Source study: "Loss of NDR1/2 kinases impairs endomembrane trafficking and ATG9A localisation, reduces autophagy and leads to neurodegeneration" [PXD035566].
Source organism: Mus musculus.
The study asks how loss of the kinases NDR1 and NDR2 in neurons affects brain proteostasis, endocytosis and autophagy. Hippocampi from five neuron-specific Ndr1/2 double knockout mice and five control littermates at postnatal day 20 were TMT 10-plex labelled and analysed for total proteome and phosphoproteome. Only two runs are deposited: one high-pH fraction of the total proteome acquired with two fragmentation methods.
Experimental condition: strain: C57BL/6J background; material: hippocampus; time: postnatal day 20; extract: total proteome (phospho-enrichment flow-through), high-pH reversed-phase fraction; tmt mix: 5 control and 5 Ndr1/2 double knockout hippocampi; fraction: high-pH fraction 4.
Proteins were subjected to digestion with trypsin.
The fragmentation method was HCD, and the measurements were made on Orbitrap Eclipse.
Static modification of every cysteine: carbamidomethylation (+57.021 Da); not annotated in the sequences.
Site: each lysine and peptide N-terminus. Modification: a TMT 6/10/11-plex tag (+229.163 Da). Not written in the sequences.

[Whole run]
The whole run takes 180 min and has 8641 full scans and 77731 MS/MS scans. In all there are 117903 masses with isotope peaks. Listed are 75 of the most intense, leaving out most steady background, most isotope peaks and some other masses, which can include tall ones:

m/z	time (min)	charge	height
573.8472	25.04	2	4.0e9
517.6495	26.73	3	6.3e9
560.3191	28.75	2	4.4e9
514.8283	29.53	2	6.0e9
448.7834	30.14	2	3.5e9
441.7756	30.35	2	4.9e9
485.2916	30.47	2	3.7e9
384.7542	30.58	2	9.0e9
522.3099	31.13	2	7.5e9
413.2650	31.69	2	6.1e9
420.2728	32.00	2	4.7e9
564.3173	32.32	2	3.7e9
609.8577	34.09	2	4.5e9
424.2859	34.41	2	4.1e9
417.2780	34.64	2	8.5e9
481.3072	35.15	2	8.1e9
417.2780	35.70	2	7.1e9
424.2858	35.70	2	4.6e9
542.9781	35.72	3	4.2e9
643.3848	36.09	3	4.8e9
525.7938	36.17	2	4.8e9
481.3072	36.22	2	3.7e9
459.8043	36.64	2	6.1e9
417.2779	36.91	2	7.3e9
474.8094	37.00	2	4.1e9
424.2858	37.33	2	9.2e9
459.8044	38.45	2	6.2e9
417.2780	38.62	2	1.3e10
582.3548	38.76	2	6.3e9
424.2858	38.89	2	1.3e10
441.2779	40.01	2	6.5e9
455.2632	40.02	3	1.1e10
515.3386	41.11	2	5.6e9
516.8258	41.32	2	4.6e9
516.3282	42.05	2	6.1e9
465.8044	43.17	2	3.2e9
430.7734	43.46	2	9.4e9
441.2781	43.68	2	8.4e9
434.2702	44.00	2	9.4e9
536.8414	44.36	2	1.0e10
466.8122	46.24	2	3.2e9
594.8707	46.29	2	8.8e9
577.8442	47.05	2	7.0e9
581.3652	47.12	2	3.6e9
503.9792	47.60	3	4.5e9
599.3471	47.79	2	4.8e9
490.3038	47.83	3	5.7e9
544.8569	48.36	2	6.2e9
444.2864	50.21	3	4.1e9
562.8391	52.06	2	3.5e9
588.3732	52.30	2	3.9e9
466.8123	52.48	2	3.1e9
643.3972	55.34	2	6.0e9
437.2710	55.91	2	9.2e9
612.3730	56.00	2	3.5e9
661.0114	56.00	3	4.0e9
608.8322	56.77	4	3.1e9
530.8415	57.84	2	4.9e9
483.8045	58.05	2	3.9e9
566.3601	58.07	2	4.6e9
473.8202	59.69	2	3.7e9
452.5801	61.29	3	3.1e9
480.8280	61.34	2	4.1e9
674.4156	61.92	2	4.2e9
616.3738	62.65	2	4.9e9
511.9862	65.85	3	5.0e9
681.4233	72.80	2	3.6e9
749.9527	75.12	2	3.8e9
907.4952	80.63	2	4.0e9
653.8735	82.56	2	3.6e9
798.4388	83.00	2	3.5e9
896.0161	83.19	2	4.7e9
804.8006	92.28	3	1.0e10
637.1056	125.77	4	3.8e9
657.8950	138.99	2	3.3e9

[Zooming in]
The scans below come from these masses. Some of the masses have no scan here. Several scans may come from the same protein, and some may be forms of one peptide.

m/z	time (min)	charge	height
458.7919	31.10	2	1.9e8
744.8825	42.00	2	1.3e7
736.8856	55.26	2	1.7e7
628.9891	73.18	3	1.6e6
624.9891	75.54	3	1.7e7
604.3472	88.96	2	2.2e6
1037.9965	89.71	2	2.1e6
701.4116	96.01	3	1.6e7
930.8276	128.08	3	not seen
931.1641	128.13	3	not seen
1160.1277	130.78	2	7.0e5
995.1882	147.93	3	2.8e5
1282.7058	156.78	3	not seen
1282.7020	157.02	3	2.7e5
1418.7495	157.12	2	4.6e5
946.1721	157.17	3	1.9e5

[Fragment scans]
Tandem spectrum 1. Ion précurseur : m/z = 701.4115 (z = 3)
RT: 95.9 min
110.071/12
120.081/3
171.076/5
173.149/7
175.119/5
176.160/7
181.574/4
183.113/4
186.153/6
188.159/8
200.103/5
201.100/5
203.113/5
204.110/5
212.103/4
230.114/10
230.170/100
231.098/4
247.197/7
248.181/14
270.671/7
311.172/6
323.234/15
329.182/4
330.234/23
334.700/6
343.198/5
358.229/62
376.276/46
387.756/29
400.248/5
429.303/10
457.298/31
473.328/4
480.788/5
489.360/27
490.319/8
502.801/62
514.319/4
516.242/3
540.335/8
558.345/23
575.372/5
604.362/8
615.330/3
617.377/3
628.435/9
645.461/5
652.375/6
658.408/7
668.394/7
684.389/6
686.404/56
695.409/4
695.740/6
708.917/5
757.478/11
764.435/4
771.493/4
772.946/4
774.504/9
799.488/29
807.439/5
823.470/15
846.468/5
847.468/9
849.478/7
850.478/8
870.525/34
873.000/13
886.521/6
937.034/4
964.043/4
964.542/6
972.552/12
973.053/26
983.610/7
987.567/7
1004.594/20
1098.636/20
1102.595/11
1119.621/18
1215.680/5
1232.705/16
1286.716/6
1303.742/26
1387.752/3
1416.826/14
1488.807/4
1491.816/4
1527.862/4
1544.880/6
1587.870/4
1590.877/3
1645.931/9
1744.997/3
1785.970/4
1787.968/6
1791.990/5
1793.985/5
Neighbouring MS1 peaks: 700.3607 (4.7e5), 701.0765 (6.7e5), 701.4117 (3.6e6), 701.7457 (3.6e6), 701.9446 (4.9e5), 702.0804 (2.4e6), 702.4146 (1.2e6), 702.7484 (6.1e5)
Marked peaks:
  376.276 y1
  489.360 y2
  645.461 y3
  323.234 y3 2+
  774.504 y4
  387.756 y4 2+
  1004.594 y6
  502.801 y6 2+
  1119.621 y7
  1232.705 y8
  1303.742 y9
  652.375 y9 2+
  1416.826 y10
  708.917 y10 2+
  1544.880 y11
  772.946 y11 2+
  1645.931 y12
  823.470 y12 2+
  1744.997 y13
  873.000 y13 2+
  358.229 b1
  457.298 b2
  558.345 b3
  686.404 b4
  799.488 b5
  870.525 b6
  983.610 b7
  1098.636 b8
  807.439 b12 2+
  628.435 y3-NH3
  757.478 y4-NH3
  886.521 y5-NH3
  987.567 y6-NH3
  1102.595 y7-NH3
  1215.680 y8-NH3
  1286.716 y9-NH3
  1527.862 y11-NH3
  764.435 y11-NH3 2+
  540.335 b3-H2O
  668.394 b4-H2O
  330.234 a1
  429.303 a2
  658.408 a4
  771.493 a5
  695.409 parent-H2O 3+
  695.740 parent-NH3 3+
  212.103 TQ-H2O internal
  230.114 TQ internal
  231.098 TE internal
  311.172 VTQ-H2O internal
  329.182 VTQ internal
  343.198 TQL internal
  516.242 TEER internal
  230.170 cleaved tag
Proposed sequence: QVTQLAIDTEERLK, probability 99%
Protein: Eukaryotic translation initiation factor 4 gamma 1 (Eif4g1, Q6NZJ6)

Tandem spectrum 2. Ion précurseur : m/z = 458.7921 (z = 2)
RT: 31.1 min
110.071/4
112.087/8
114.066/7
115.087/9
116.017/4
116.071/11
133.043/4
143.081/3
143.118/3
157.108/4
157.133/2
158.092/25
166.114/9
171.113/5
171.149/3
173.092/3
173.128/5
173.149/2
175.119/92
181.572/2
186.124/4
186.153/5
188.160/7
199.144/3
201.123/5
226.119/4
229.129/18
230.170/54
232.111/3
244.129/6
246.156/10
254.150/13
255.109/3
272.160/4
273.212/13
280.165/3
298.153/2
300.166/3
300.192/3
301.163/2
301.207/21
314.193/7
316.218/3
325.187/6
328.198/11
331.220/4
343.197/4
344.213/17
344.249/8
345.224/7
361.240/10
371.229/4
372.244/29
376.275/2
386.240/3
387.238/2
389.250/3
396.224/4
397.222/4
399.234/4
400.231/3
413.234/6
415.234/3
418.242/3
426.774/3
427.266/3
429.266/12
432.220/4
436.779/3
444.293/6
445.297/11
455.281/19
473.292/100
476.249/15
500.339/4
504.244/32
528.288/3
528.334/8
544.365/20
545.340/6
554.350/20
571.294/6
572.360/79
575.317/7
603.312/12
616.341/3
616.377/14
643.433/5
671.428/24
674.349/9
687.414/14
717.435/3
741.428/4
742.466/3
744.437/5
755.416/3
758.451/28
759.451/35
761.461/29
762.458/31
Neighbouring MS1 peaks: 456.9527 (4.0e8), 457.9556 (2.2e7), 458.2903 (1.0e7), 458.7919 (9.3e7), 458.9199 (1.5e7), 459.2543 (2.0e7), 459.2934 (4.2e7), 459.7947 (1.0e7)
Marked peaks:
  175.119 y1
  246.156 y2
  345.224 y3
  444.293 y4
  545.340 y5
  616.377 y6
  301.207 b1
  372.244 b2
  473.292 b3
  572.360 b4
  671.428 b5
  742.466 b6
  157.108 y1-H2O
  158.092 y1-NH3
  229.129 y2-NH3
  328.198 y3-NH3
  427.266 y4-NH3
  455.281 b3-H2O
  554.350 b4-H2O
  273.212 a1
  344.249 a2
  445.297 a3
  544.365 a4
  643.433 a5
  143.118 VA-CO internal
  171.113 VA internal
  171.149 VV-CO internal
  173.092 AT internal
  173.128 TV-CO internal
  199.144 VV internal
  201.123 TV internal
  254.150 ATV-H2O internal
  272.160 ATV internal
  300.192 TVV internal
  371.229 ATVV internal
  112.087 imm R-NH3
  230.170 cleaved tag
Proposed sequence: AATVVAR, probability 99%
Protein: cAMP-dependent protein kinase type I-beta regulatory subunit (Prkar1b, P12849) (or a close relative)

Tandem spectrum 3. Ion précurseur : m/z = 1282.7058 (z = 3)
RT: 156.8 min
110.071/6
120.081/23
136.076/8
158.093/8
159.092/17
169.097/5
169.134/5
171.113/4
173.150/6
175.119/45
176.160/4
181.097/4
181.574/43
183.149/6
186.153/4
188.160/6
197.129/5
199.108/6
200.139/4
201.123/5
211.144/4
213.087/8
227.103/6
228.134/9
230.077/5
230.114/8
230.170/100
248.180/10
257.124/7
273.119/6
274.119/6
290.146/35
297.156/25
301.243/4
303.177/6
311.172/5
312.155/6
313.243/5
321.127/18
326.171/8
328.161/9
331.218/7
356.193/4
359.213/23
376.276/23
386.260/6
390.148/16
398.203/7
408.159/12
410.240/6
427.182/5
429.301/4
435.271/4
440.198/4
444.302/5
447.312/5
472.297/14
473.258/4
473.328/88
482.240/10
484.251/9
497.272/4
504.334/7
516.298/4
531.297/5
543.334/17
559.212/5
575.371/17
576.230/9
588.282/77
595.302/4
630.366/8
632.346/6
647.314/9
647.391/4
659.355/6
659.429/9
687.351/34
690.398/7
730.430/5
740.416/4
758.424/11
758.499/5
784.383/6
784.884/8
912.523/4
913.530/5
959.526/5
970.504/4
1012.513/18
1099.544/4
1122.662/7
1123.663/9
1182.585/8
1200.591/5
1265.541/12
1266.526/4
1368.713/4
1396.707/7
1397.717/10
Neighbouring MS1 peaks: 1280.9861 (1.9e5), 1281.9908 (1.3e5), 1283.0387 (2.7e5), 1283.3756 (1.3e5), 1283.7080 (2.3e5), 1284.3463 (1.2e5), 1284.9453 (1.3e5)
Marked peaks:
  376.276 y1
  473.328 y2
  659.429 y4
  758.499 y5
  913.530 y16 2+
  473.258 b3
  588.282 b4
  687.351 b5
  1012.513 b8
  1099.544 b9
  1200.591 b10
  1396.707 b12
  1182.585 b10-H2O
  659.355 a5
  1368.713 a12
  297.156 PAQ internal
  312.155 DVP internal
  326.171 PLD internal
  356.193 QNL internal
  410.240 PAQL internal
  497.272 PAQLS internal
  230.170 cleaved tag
  1397.717 b12 isotope
Proposed sequence: GGEDVPLDSTPVPAQLSQNLEVAAATQVAVSVPK, probability 90%
Protein: Eukaryotic translation initiation factor 4 gamma 1 (Eif4g1, Q6NZJ6)

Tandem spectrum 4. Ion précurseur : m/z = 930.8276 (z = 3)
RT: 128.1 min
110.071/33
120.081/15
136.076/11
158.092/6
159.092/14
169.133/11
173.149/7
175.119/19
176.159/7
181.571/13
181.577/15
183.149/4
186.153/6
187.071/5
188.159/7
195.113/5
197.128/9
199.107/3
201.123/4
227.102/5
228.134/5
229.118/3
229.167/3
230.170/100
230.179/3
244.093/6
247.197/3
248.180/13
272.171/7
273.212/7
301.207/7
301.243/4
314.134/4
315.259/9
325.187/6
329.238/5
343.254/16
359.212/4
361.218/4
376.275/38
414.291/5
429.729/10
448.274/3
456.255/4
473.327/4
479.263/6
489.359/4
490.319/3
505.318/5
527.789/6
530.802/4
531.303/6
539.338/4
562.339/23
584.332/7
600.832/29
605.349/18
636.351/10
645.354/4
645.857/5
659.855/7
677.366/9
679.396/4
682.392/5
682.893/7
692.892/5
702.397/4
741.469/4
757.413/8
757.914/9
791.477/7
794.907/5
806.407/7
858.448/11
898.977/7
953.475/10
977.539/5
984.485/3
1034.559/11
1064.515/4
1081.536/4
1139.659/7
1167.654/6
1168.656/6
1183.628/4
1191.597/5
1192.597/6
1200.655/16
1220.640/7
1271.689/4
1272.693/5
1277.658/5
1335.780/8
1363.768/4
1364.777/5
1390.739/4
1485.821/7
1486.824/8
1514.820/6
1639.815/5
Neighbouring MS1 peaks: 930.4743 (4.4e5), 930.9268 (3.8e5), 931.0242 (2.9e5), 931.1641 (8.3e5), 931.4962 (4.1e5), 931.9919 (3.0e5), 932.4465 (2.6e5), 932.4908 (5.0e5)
Marked peaks:
  376.275 y1
  505.318 y2
  562.339 y3
  677.366 y4
  806.407 y5
  953.475 y6
  1081.536 y7
  1277.658 y9
  1200.655 b8
  600.832 b8 2+
  1271.689 b9
  636.351 b9 2+
  692.892 b10 2+
  757.413 b11 2+
  1064.515 y7-NH3
  1183.628 b8-NH3
  325.187 PVQ internal
  120.081 imm F
  159.092 imm W
  230.170 cleaved tag
  757.914 b11 2+ isotope
  1272.693 b9 isotope
Proposed sequence: WERLTVADALEPVQFEDGEK, probability 99%
Protein: cAMP-dependent protein kinase type I-beta regulatory subunit (Prkar1b, P12849)

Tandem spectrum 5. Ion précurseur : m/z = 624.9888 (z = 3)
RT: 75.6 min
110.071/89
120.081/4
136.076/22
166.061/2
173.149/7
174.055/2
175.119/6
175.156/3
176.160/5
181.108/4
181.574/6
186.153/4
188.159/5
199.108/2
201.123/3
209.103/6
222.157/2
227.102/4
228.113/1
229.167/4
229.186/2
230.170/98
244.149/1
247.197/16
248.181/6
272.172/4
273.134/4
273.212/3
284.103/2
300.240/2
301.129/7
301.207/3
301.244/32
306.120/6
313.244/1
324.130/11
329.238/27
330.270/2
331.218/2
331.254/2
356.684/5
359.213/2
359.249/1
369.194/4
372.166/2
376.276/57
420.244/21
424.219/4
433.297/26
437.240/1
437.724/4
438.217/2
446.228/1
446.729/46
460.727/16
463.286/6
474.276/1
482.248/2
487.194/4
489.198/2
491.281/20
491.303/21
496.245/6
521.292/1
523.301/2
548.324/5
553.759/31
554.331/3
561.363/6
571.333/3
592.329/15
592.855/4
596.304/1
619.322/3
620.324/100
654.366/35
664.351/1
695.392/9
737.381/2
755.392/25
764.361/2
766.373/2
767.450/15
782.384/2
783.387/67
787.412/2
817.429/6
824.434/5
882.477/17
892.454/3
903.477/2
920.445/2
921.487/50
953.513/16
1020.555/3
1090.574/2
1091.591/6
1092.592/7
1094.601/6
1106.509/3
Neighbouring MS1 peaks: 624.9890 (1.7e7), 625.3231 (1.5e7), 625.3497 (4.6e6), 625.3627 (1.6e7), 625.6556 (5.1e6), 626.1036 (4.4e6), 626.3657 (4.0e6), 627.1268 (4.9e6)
Marked peaks:
  376.276 y1
  491.303 y2
  654.366 y3
  767.450 y4
  882.477 y5
  953.513 y6
  1090.574 y7
  420.244 b1
  491.281 b2
  620.324 b3
  783.387 b4
  920.445 b5
  460.727 b5 2+
  496.245 b6 2+
  1106.509 b7
  553.759 b7 2+
  359.249 y1-NH3
  474.276 y2-NH3
  463.286 a2
  592.329 a3
  755.392 a4
  892.454 a5
  181.108 HA-CO internal
  209.103 HA internal
  273.134 YH-CO internal
  301.129 YH internal
  324.130 HAD internal
  372.166 YHA internal
  487.194 YHAD internal
  110.071 imm H
  136.076 imm Y
  230.170 cleaved tag
Proposed sequence: W(kyn)AEYHADIYDK, probability 90%
Protein: 14 kDa phosphohistidine phosphatase (Phpt1, Q9DAK9)

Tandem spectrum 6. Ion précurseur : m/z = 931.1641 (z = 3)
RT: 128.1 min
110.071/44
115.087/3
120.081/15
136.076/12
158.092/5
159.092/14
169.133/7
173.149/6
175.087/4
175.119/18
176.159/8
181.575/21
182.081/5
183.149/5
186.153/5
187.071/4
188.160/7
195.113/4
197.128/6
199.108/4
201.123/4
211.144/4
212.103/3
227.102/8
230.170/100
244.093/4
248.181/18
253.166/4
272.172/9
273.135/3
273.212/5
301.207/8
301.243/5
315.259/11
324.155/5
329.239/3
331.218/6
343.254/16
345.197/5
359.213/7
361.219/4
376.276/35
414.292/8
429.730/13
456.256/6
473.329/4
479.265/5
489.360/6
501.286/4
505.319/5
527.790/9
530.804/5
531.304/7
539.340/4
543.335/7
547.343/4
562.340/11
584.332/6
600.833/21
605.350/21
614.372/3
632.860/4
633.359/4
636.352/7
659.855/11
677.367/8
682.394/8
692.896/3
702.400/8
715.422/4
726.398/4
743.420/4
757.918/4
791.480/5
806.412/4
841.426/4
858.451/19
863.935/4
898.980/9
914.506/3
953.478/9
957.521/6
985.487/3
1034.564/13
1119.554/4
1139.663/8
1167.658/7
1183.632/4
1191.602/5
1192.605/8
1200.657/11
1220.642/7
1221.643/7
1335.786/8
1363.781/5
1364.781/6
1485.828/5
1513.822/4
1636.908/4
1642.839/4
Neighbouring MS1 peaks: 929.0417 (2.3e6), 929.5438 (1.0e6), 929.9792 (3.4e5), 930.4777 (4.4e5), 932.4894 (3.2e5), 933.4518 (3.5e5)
Marked peaks:
  376.276 y1
  505.319 y2
  253.166 y2 2+
  562.340 y3
  677.367 y4
  806.412 y5
  953.478 y6
  1200.657 b8
  600.833 b8 2+
  636.352 b9 2+
  692.896 b10 2+
  1513.822 b11
  1183.632 b8-NH3
  1485.828 a11
  120.081 imm F
  159.092 imm W
  230.170 cleaved tag
Proposed sequence: WERLTVADALEPVQFEDGEK via the M+1 peak, probability 99%
Protein: cAMP-dependent protein kinase type I-beta regulatory subunit (Prkar1b, P12849)

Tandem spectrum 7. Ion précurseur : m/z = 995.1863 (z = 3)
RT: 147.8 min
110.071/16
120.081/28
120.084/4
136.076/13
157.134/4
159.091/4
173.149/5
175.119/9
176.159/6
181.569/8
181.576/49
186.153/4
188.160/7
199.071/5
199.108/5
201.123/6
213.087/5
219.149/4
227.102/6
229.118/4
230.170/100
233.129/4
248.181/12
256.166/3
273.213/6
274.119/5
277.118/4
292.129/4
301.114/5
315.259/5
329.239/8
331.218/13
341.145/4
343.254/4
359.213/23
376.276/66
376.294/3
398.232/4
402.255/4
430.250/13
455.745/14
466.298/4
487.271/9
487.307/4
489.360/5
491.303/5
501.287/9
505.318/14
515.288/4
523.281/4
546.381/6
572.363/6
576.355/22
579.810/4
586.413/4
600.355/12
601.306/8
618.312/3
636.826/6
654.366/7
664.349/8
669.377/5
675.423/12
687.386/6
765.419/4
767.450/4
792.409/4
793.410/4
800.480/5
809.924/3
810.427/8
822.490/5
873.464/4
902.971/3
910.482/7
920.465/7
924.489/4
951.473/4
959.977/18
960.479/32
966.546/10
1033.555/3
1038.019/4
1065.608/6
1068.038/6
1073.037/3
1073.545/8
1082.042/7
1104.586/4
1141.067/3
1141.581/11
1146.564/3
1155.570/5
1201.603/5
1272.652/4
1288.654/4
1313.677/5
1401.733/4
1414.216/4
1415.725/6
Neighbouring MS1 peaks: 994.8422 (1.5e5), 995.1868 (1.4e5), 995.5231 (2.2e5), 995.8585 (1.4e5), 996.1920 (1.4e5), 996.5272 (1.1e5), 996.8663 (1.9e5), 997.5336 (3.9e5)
Marked peaks:
  376.276 y1
  505.318 y2
  576.355 y3
  675.423 y4
  822.490 y5
  966.546 y7
  1065.608 y8
  359.213 b1
  430.250 b2
  487.271 b3
  600.355 b4
  687.386 b5
  873.464 b6
  515.288 b7 2+
  579.810 b8 2+
  809.924 b12 2+
  959.977 b15 2+
  1038.019 b17 2+
  487.307 y2-H2O
  669.377 b5-H2O
  1141.581 b8-NH3
  1288.654 b9-NH3
  1401.733 b10-NH3
  951.473 b15-NH3 2+
  1146.564 b19-NH3 2+
  331.218 a1
  402.255 a2
  572.363 a4
  274.119 GSF-H2O internal
  292.129 GSF internal
  301.114 GQD internal
  120.081 imm F
  159.091 imm W
  230.170 cleaved tag
  960.479 b15 2+ isotope
Proposed sequence: EAGLSWREFLAEGQDVGSFVAEK, probability 99%
Protein: Eukaryotic translation initiation factor 4 gamma 1 (Eif4g1, Q6NZJ6)

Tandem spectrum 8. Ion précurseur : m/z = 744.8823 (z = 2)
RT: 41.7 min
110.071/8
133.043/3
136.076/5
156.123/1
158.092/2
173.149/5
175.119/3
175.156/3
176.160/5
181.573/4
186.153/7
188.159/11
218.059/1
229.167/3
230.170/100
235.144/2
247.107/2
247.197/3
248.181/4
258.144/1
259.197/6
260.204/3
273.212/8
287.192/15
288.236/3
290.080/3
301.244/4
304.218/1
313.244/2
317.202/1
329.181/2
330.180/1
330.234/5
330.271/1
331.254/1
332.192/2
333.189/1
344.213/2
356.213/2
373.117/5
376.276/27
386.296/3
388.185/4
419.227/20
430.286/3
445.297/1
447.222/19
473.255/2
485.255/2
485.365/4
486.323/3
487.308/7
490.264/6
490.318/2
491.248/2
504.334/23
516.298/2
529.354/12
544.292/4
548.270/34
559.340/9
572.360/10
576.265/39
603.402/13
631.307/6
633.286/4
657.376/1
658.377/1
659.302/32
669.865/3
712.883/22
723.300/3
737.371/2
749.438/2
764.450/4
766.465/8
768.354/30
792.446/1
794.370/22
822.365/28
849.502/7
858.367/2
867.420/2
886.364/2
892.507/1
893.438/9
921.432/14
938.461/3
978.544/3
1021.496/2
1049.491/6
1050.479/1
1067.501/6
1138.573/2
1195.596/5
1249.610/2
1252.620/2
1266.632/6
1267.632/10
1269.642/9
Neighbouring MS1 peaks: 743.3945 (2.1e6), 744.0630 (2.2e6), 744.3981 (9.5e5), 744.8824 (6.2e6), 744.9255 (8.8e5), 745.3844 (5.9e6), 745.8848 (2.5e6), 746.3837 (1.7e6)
Marked peaks:
  376.276 y1
  504.334 y2
  603.402 y3
  766.465 y4
  287.192 b1
  447.222 b2
  576.265 b3
  723.300 b4
  886.364 b5
  486.323 y2-H2O
  487.308 y2-NH3
  749.438 y4-NH3
  849.502 y5-CH4SO
  978.544 y6-CH4SO
  1138.573 y7-CH4SO
  659.302 b4-CH4SO
  822.365 b5-CH4SO
  921.432 b6-CH4SO
  1049.491 b7-CH4SO
  259.197 a1
  419.227 a2
  548.270 a3
  858.367 a5
  712.883 parent-CH4SO 2+
  133.043 imm C(cam)
  136.076 imm Y
  230.170 cleaved tag
Proposed sequence: GCEM(ox)YVQK, probability 99%
Protein: cAMP-dependent protein kinase type I-beta regulatory subunit (Prkar1b, P12849)

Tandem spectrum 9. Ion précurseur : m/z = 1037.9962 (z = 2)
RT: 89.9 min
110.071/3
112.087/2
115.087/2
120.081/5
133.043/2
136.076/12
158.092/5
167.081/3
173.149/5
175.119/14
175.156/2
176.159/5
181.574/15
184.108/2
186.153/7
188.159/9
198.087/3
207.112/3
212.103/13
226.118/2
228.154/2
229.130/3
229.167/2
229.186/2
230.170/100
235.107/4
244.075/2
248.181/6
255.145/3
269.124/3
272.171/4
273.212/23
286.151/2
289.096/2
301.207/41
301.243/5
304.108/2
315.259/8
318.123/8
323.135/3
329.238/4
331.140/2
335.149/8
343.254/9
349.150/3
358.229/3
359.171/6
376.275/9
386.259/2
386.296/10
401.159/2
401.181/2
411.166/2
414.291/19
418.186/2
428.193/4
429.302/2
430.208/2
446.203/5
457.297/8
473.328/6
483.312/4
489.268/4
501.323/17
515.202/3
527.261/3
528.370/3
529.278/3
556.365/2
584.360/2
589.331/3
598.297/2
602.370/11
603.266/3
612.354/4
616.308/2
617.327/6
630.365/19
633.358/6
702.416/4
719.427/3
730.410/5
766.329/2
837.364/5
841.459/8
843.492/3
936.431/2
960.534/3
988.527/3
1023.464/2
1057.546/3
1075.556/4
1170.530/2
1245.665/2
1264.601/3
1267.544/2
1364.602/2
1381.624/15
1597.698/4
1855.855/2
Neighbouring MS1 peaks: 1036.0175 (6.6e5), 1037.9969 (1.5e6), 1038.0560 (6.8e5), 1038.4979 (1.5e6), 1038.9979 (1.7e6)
Marked peaks:
  175.119 y1
  335.149 y2
  301.207 b1
  414.291 b2
  501.323 b3
  630.365 b4
  841.459 b6
  988.527 b7
  1075.556 b8
  1245.665 b10
  158.092 y1-NH3
  318.123 y2-NH3
  418.186 y3-CH4SO
  603.266 y5-CH4SO
  766.329 y6-CH4SO
  837.364 y7-CH4SO
  936.431 y8-CH4SO
  1023.464 y9-CH4SO
  1170.530 y10-CH4SO
  1381.624 y12-CH4SO
  1597.698 y14-CH4SO
  483.312 b3-H2O
  612.354 b4-H2O
  1057.546 b8-H2O
  273.212 a1
  386.296 a2
  473.328 a3
  602.370 a4
  960.534 a7
  331.140 NFS-H2O internal
  349.150 NFS internal
  359.171 PNF internal
  446.203 PNFS internal
  616.308 PNFSVA internal
  112.087 imm R-NH3
  120.081 imm F
  133.043 imm C(cam)
  136.076 imm Y
  230.170 cleaved tag
Proposed sequence: AISEPNFSVAYANM(ox)CR, probability 99%
Protein: Eukaryotic translation initiation factor 4 gamma 1 (Eif4g1, Q6NZJ6)
Likely interfering peptide: VCQLLVNEQEPCK (2+, m/z 1038.05): y1 376.275, b2 489.268, b3 617.327, y3 633.358, b4 730.410, b5 843.492

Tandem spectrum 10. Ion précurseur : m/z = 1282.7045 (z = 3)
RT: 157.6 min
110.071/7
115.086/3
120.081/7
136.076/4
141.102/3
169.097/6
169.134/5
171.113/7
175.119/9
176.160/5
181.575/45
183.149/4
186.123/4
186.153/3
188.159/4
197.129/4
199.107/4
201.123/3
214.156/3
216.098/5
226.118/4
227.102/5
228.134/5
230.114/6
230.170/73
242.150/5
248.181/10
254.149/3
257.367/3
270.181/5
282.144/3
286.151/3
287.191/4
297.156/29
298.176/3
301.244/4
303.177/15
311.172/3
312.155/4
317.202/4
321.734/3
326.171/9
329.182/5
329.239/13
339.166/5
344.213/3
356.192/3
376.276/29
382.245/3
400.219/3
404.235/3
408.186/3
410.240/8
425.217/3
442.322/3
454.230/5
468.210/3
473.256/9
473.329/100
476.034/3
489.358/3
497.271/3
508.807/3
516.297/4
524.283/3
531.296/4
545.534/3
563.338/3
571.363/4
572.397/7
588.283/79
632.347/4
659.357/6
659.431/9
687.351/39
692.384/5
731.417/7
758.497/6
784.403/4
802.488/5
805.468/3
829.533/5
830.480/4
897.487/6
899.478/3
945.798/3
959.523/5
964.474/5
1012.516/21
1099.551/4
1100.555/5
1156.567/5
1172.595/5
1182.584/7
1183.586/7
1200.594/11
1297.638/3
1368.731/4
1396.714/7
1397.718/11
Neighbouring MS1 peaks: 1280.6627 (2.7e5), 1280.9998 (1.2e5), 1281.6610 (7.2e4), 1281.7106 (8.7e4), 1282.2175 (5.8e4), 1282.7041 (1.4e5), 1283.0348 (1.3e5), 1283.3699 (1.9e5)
Same precursor as scan 3. Recurring here: that scan's b8, b9, b10, b12, y1, y2, y4 and y5.
Marked peaks:
  376.276 y1
  473.329 y2
  572.397 y3
  659.431 y4
  758.497 y5
  829.533 y6
  287.191 b1
  344.213 b2
  473.256 b3
  588.283 b4
  687.351 b5
  784.403 b6
  897.487 b7
  1012.516 b8
  1099.551 b9
  1200.594 b10
  1297.638 b11
  1396.714 b12
  1182.584 b10-H2O
  659.357 a5
  1172.595 a10
  141.102 PA-CO internal
  169.097 PA internal
  169.134 VP-CO internal
  171.113 VA internal
  197.129 VP internal
  199.107 TP internal
  201.123 LS internal
  214.156 QL-CO internal
  216.098 SQ internal
  228.134 NL internal
  230.114 TQ internal
  242.150 QL internal
  270.181 VAV internal
  297.156 PAQ internal
  298.176 TPV internal
  311.172 QLS-H2O internal
  312.155 DVP internal
  326.171 PLD internal
  329.182 QLS internal
  356.192 QNL internal
  400.219 AQLS internal
  410.240 PAQL internal
  497.271 PAQLS internal
  230.170 cleaved tag
  1100.555 b9 isotope
  1183.586 b10-H2O isotope
Proposed sequence: GGEDVPLDSTPVPAQLSQNLEVAAATQVAVSVPK, probability 99%
Protein: Eukaryotic translation initiation factor 4 gamma 1 (Eif4g1, Q6NZJ6)

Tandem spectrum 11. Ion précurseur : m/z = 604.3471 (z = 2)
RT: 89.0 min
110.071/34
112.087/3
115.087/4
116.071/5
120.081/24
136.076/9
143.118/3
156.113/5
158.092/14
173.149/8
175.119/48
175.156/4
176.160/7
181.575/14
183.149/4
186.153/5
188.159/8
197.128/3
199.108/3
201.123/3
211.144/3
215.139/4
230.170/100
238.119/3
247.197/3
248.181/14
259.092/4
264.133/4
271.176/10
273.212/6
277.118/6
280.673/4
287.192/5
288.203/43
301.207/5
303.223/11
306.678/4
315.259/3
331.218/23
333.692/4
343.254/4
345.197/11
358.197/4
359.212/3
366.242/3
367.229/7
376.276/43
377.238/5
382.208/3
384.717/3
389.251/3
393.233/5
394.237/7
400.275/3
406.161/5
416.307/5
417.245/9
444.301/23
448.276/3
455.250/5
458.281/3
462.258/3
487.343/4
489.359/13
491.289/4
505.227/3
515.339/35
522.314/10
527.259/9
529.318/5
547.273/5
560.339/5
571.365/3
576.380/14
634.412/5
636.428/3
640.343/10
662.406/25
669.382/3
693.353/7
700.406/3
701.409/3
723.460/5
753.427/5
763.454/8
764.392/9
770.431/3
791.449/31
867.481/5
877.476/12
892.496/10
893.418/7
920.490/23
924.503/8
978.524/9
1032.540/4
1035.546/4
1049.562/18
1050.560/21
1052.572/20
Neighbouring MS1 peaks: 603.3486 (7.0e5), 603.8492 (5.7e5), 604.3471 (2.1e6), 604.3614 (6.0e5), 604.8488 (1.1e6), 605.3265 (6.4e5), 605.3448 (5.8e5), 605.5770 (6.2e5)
Marked peaks:
  175.119 y1
  288.203 y2
  417.245 y3
  693.353 y5
  764.392 y6
  877.476 y7
  331.218 b1
  444.301 b2
  515.339 b3
  662.406 b4
  791.449 b5
  920.490 b6
  158.092 y1-NH3
  271.176 y2-NH3
  303.223 a1
  416.307 a2
  487.343 a3
  634.412 a4
  763.454 a5
  892.496 a6
  406.161 FEE internal
  112.087 imm R-NH3
  120.081 imm F
  230.170 cleaved tag
Proposed sequence: TLAFEELR, probability 99%
Protein: Eukaryotic translation initiation factor 4 gamma 1 (Eif4g1, Q6NZJ6)

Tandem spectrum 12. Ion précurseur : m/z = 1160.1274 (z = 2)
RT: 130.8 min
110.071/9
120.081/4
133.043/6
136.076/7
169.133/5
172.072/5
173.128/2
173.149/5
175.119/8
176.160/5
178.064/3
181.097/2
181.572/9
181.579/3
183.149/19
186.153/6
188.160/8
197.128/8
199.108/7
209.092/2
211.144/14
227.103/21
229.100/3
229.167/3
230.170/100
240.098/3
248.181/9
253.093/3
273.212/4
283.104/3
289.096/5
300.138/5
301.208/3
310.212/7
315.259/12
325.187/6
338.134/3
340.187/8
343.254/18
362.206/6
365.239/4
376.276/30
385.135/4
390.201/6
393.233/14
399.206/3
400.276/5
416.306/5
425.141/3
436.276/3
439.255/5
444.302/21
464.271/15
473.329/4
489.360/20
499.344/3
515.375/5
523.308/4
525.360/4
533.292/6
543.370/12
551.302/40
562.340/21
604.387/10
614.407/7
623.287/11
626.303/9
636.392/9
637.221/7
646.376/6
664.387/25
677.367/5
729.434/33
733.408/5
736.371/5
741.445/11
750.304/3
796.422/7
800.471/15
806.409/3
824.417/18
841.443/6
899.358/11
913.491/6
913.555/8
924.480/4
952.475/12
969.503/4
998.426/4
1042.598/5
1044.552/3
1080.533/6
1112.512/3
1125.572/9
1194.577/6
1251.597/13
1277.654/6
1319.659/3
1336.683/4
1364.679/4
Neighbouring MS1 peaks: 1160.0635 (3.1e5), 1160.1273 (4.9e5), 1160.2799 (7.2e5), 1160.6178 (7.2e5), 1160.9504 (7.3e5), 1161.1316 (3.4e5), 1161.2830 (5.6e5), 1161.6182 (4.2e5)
Against scan 4, the neutral mass is about 471.22 Da lighter. Recurring here: that scan's y1, y3, y4, y5 and y9. Shifted by that mass: that scan's b8 to 729.434 (b5 here), b9 to 800.471 (b6 here).
Marked peaks:
  376.276 y1
  562.340 y3
  677.367 y4
  806.409 y5
  1277.654 y9
  343.254 b1
  444.302 b2
  543.370 b3
  614.407 b4
  729.434 b5
  800.471 b6
  913.555 b7
  1042.598 b8
  525.360 b3-H2O
  315.259 a1
  416.306 a2
  515.375 a3
  325.187 PVQ internal
  340.187 LEP internal
  439.255 LEPV internal
  120.081 imm F
  230.170 cleaved tag
Proposed sequence: LTVADALEPVQFEDGEK, probability 99%
Protein: cAMP-dependent protein kinase type I-beta regulatory subunit (Prkar1b, P12849)
Likely interfering peptide: YASICQQNGIVPIVEPEILPDGDHDLK (3+, m/z 1160.28): b2 464.271, y2 489.360, b3 551.302, y3 604.387, b4 664.387, y4 741.445, b5 824.417, y6 913.491, b6 952.475, b7 1080.533, y8 1125.572, b8 1194.577, b9 1251.597, b10 1364.679

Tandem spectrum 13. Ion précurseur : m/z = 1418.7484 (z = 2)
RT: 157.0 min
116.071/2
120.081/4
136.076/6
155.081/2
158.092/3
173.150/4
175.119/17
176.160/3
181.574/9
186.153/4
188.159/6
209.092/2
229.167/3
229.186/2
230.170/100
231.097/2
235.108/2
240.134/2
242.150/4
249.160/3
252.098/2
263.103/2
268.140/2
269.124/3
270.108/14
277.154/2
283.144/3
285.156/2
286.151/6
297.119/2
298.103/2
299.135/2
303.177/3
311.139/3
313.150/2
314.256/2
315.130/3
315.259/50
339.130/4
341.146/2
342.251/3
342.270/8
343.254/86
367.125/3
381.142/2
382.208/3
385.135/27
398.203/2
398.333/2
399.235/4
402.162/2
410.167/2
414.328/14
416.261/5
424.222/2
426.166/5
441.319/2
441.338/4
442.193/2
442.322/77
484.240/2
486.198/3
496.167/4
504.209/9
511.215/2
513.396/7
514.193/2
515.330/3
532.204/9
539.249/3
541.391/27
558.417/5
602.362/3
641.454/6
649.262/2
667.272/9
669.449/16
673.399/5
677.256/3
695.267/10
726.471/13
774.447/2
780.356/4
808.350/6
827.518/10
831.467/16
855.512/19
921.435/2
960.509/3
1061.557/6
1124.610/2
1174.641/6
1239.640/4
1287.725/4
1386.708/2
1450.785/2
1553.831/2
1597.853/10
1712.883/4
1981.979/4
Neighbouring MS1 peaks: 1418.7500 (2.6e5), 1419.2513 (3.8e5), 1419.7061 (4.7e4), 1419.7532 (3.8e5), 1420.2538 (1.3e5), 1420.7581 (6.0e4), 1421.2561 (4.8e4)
Marked peaks:
  175.119 y1
  303.177 y2
  416.261 y3
  515.330 y4
  602.362 y5
  673.399 y6
  774.447 y7
  831.467 y8
  960.509 y9
  1061.557 y10
  1174.641 y11
  1287.725 y12
  1450.785 y13
  1597.853 y14
  1712.883 y15
  1981.979 y18
  343.254 b1
  442.322 b2
  541.391 b3
  669.449 b4
  726.471 b5
  855.512 b6
  1124.610 b9
  1239.640 b10
  1386.708 b11
  158.092 y1-NH3
  286.151 y2-NH3
  399.235 y3-NH3
  315.259 a1
  414.328 a2
  513.396 a3
  641.454 a4
  827.518 a6
  155.081 PG internal
  231.097 TE internal
  235.108 DF-CO internal
  242.150 LQ internal
  249.160 YI-CO internal
  263.103 DF internal
  270.108 PGD internal
  277.154 YI internal
  283.144 FY-CO internal
  285.156 VQG internal
  297.119 QGE-H2O internal
  311.139 FY internal
  315.130 QGE internal
  341.146 GEPG internal
  385.135 PGDD internal
  424.222 FYI internal
  426.166 DFY internal
  532.204 PGDDF internal
  539.249 DFYI internal
  695.267 PGDDFY internal
  120.081 imm F
  136.076 imm Y
  230.170 cleaved tag
Proposed sequence: IVVQGEPGDDFYIITEGTASVLQR, probability 99%
Protein: cAMP-dependent protein kinase type I-beta regulatory subunit (Prkar1b, P12849)

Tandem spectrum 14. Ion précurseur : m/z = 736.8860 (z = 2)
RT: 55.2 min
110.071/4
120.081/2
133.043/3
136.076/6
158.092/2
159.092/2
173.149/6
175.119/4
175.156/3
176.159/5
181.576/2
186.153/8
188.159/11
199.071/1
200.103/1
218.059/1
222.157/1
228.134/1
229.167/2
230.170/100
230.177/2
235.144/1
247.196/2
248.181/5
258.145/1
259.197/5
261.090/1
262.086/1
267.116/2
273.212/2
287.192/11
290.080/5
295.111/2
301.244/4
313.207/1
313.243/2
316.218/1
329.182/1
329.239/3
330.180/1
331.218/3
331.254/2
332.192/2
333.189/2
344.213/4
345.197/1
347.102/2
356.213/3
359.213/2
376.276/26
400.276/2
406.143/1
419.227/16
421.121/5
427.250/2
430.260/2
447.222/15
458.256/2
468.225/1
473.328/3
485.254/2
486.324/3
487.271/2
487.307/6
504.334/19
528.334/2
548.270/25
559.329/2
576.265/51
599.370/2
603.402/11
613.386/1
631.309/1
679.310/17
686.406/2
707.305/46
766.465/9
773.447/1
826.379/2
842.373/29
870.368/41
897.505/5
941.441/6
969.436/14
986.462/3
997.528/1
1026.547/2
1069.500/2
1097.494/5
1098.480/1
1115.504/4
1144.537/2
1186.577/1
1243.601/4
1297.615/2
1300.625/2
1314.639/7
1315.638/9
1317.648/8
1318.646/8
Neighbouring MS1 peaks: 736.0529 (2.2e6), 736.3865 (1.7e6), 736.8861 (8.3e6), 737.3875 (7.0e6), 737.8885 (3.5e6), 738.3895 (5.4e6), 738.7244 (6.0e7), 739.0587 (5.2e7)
Against scan 8, this peptide measures about 15.99 Da lighter. Shared peaks include that scan's b1, b2, b3, y1, y2, y3 and y4. Moved by the same mass: scan 8's b4 to 707.305, b5 to 870.368.
Marked peaks:
  376.276 y1
  504.334 y2
  603.402 y3
  766.465 y4
  897.505 y5
  1026.547 y6
  1186.577 y7
  287.192 b1
  447.222 b2
  576.265 b3
  707.305 b4
  870.368 b5
  969.436 b6
  1097.494 b7
  486.324 y2-H2O
  487.307 y2-NH3
  259.197 a1
  419.227 a2
  548.270 a3
  679.310 a4
  842.373 a5
  941.441 a6
  1069.500 a7
  228.134 VQ internal
  261.090 EM internal
  262.086 CE-CO internal
  267.116 MY-CO internal
  290.080 CE internal
  295.111 MY internal
  421.121 CEM internal
  133.043 imm C(cam)
  136.076 imm Y
  230.170 cleaved tag
Proposed sequence: GCEMYVQK, probability 99%
Protein: cAMP-dependent protein kinase type I-beta regulatory subunit (Prkar1b, P12849)

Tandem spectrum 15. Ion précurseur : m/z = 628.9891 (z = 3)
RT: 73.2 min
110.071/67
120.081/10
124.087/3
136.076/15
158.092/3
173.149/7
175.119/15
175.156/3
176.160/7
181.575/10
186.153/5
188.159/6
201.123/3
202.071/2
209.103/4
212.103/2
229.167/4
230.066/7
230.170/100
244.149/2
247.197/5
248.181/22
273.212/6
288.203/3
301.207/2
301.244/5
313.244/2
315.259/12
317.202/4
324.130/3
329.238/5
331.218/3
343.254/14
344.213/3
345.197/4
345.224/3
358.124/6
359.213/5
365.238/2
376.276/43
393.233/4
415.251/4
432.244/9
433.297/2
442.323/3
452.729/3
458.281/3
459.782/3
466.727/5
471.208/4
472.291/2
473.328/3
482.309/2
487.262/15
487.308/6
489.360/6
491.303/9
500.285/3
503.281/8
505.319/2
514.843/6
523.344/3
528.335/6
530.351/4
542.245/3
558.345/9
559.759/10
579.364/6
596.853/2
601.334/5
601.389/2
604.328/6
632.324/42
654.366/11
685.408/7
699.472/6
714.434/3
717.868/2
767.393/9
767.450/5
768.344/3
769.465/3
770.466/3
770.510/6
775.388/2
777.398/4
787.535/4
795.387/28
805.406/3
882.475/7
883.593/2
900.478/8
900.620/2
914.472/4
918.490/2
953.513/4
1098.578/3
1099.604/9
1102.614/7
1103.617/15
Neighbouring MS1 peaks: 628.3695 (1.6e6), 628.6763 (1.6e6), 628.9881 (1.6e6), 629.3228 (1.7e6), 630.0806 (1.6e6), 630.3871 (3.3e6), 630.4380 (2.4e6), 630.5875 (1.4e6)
Compared with scan 5, this peptide measures about 12.00 Da heavier. Recurring here: scan 5's y1, y2, y3, y4, y5 and y6. Moved by the same mass, divided by the ion's charge: scan 5's b1 to 432.244, b2 to 503.281, b3 to 632.324, b4 to 795.387, b5 2+ to 466.727.
Marked peaks:
  376.276 y1
  491.303 y2
  654.366 y3
  767.450 y4
  882.475 y5
  953.513 y6
  432.244 b1
  503.281 b2
  632.324 b3
  795.387 b4
  466.727 b5 2+
  559.759 b7 2+
  604.328 a3
  767.393 a4
  324.130 HAD internal
  110.071 imm H
  136.076 imm Y
  230.170 cleaved tag
Proposed sequence: W(ox)AEYHADIYDK, probability 90%
Protein: 14 kDa phosphohistidine phosphatase (Phpt1, Q9DAK9)

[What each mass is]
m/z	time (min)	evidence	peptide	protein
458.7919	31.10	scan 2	AATVVAR	Prkar1b (or a close relative)
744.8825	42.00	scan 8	GCEM(ox)YVQK	Prkar1b
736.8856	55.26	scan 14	GCEMYVQK	Prkar1b
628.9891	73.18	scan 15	W(ox)AEYHADIYDK	Phpt1
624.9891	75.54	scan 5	W(kyn)AEYHADIYDK	Phpt1
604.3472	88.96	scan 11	TLAFEELR	Eif4g1
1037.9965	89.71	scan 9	AISEPNFSVAYANM(ox)CR	Eif4g1
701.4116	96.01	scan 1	QVTQLAIDTEERLK	Eif4g1
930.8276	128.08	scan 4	WERLTVADALEPVQFEDGEK	Prkar1b
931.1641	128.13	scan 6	WERLTVADALEPVQFEDGEK via the M+1 peak	Prkar1b
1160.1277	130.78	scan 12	LTVADALEPVQFEDGEK	Prkar1b
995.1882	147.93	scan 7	EAGLSWREFLAEGQDVGSFVAEK	Eif4g1
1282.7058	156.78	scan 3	GGEDVPLDSTPVPAQLSQNLEVAAATQVAVSVPK	Eif4g1
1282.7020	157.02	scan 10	GGEDVPLDSTPVPAQLSQNLEVAAATQVAVSVPK	Eif4g1
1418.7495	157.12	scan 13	IVVQGEPGDDFYIITEGTASVLQR	Prkar1b
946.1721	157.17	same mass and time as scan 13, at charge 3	IVVQGEPGDDFYIITEGTASVLQR	Prkar1b

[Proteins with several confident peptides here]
- Scans 1, 3, 7, 9, 10 and 11: 5 peptides of Eukaryotic translation initiation factor 4 gamma 1 (Eif4g1, Q6NZJ6). These scans cover residues 484-517, 786-799, 809-824, 1398-1420 and 1437-1444 of its 1600 residues.
- Scans 2, 4, 6, 8, 12, 13 and 14: 5 peptides of cAMP-dependent protein kinase type I-beta regulatory subunit (Prkar1b, P12849). These scans cover residues 17-24, 262-305 and 336-342 of its 381 residues. 1 of the peptides could also come from a close relative.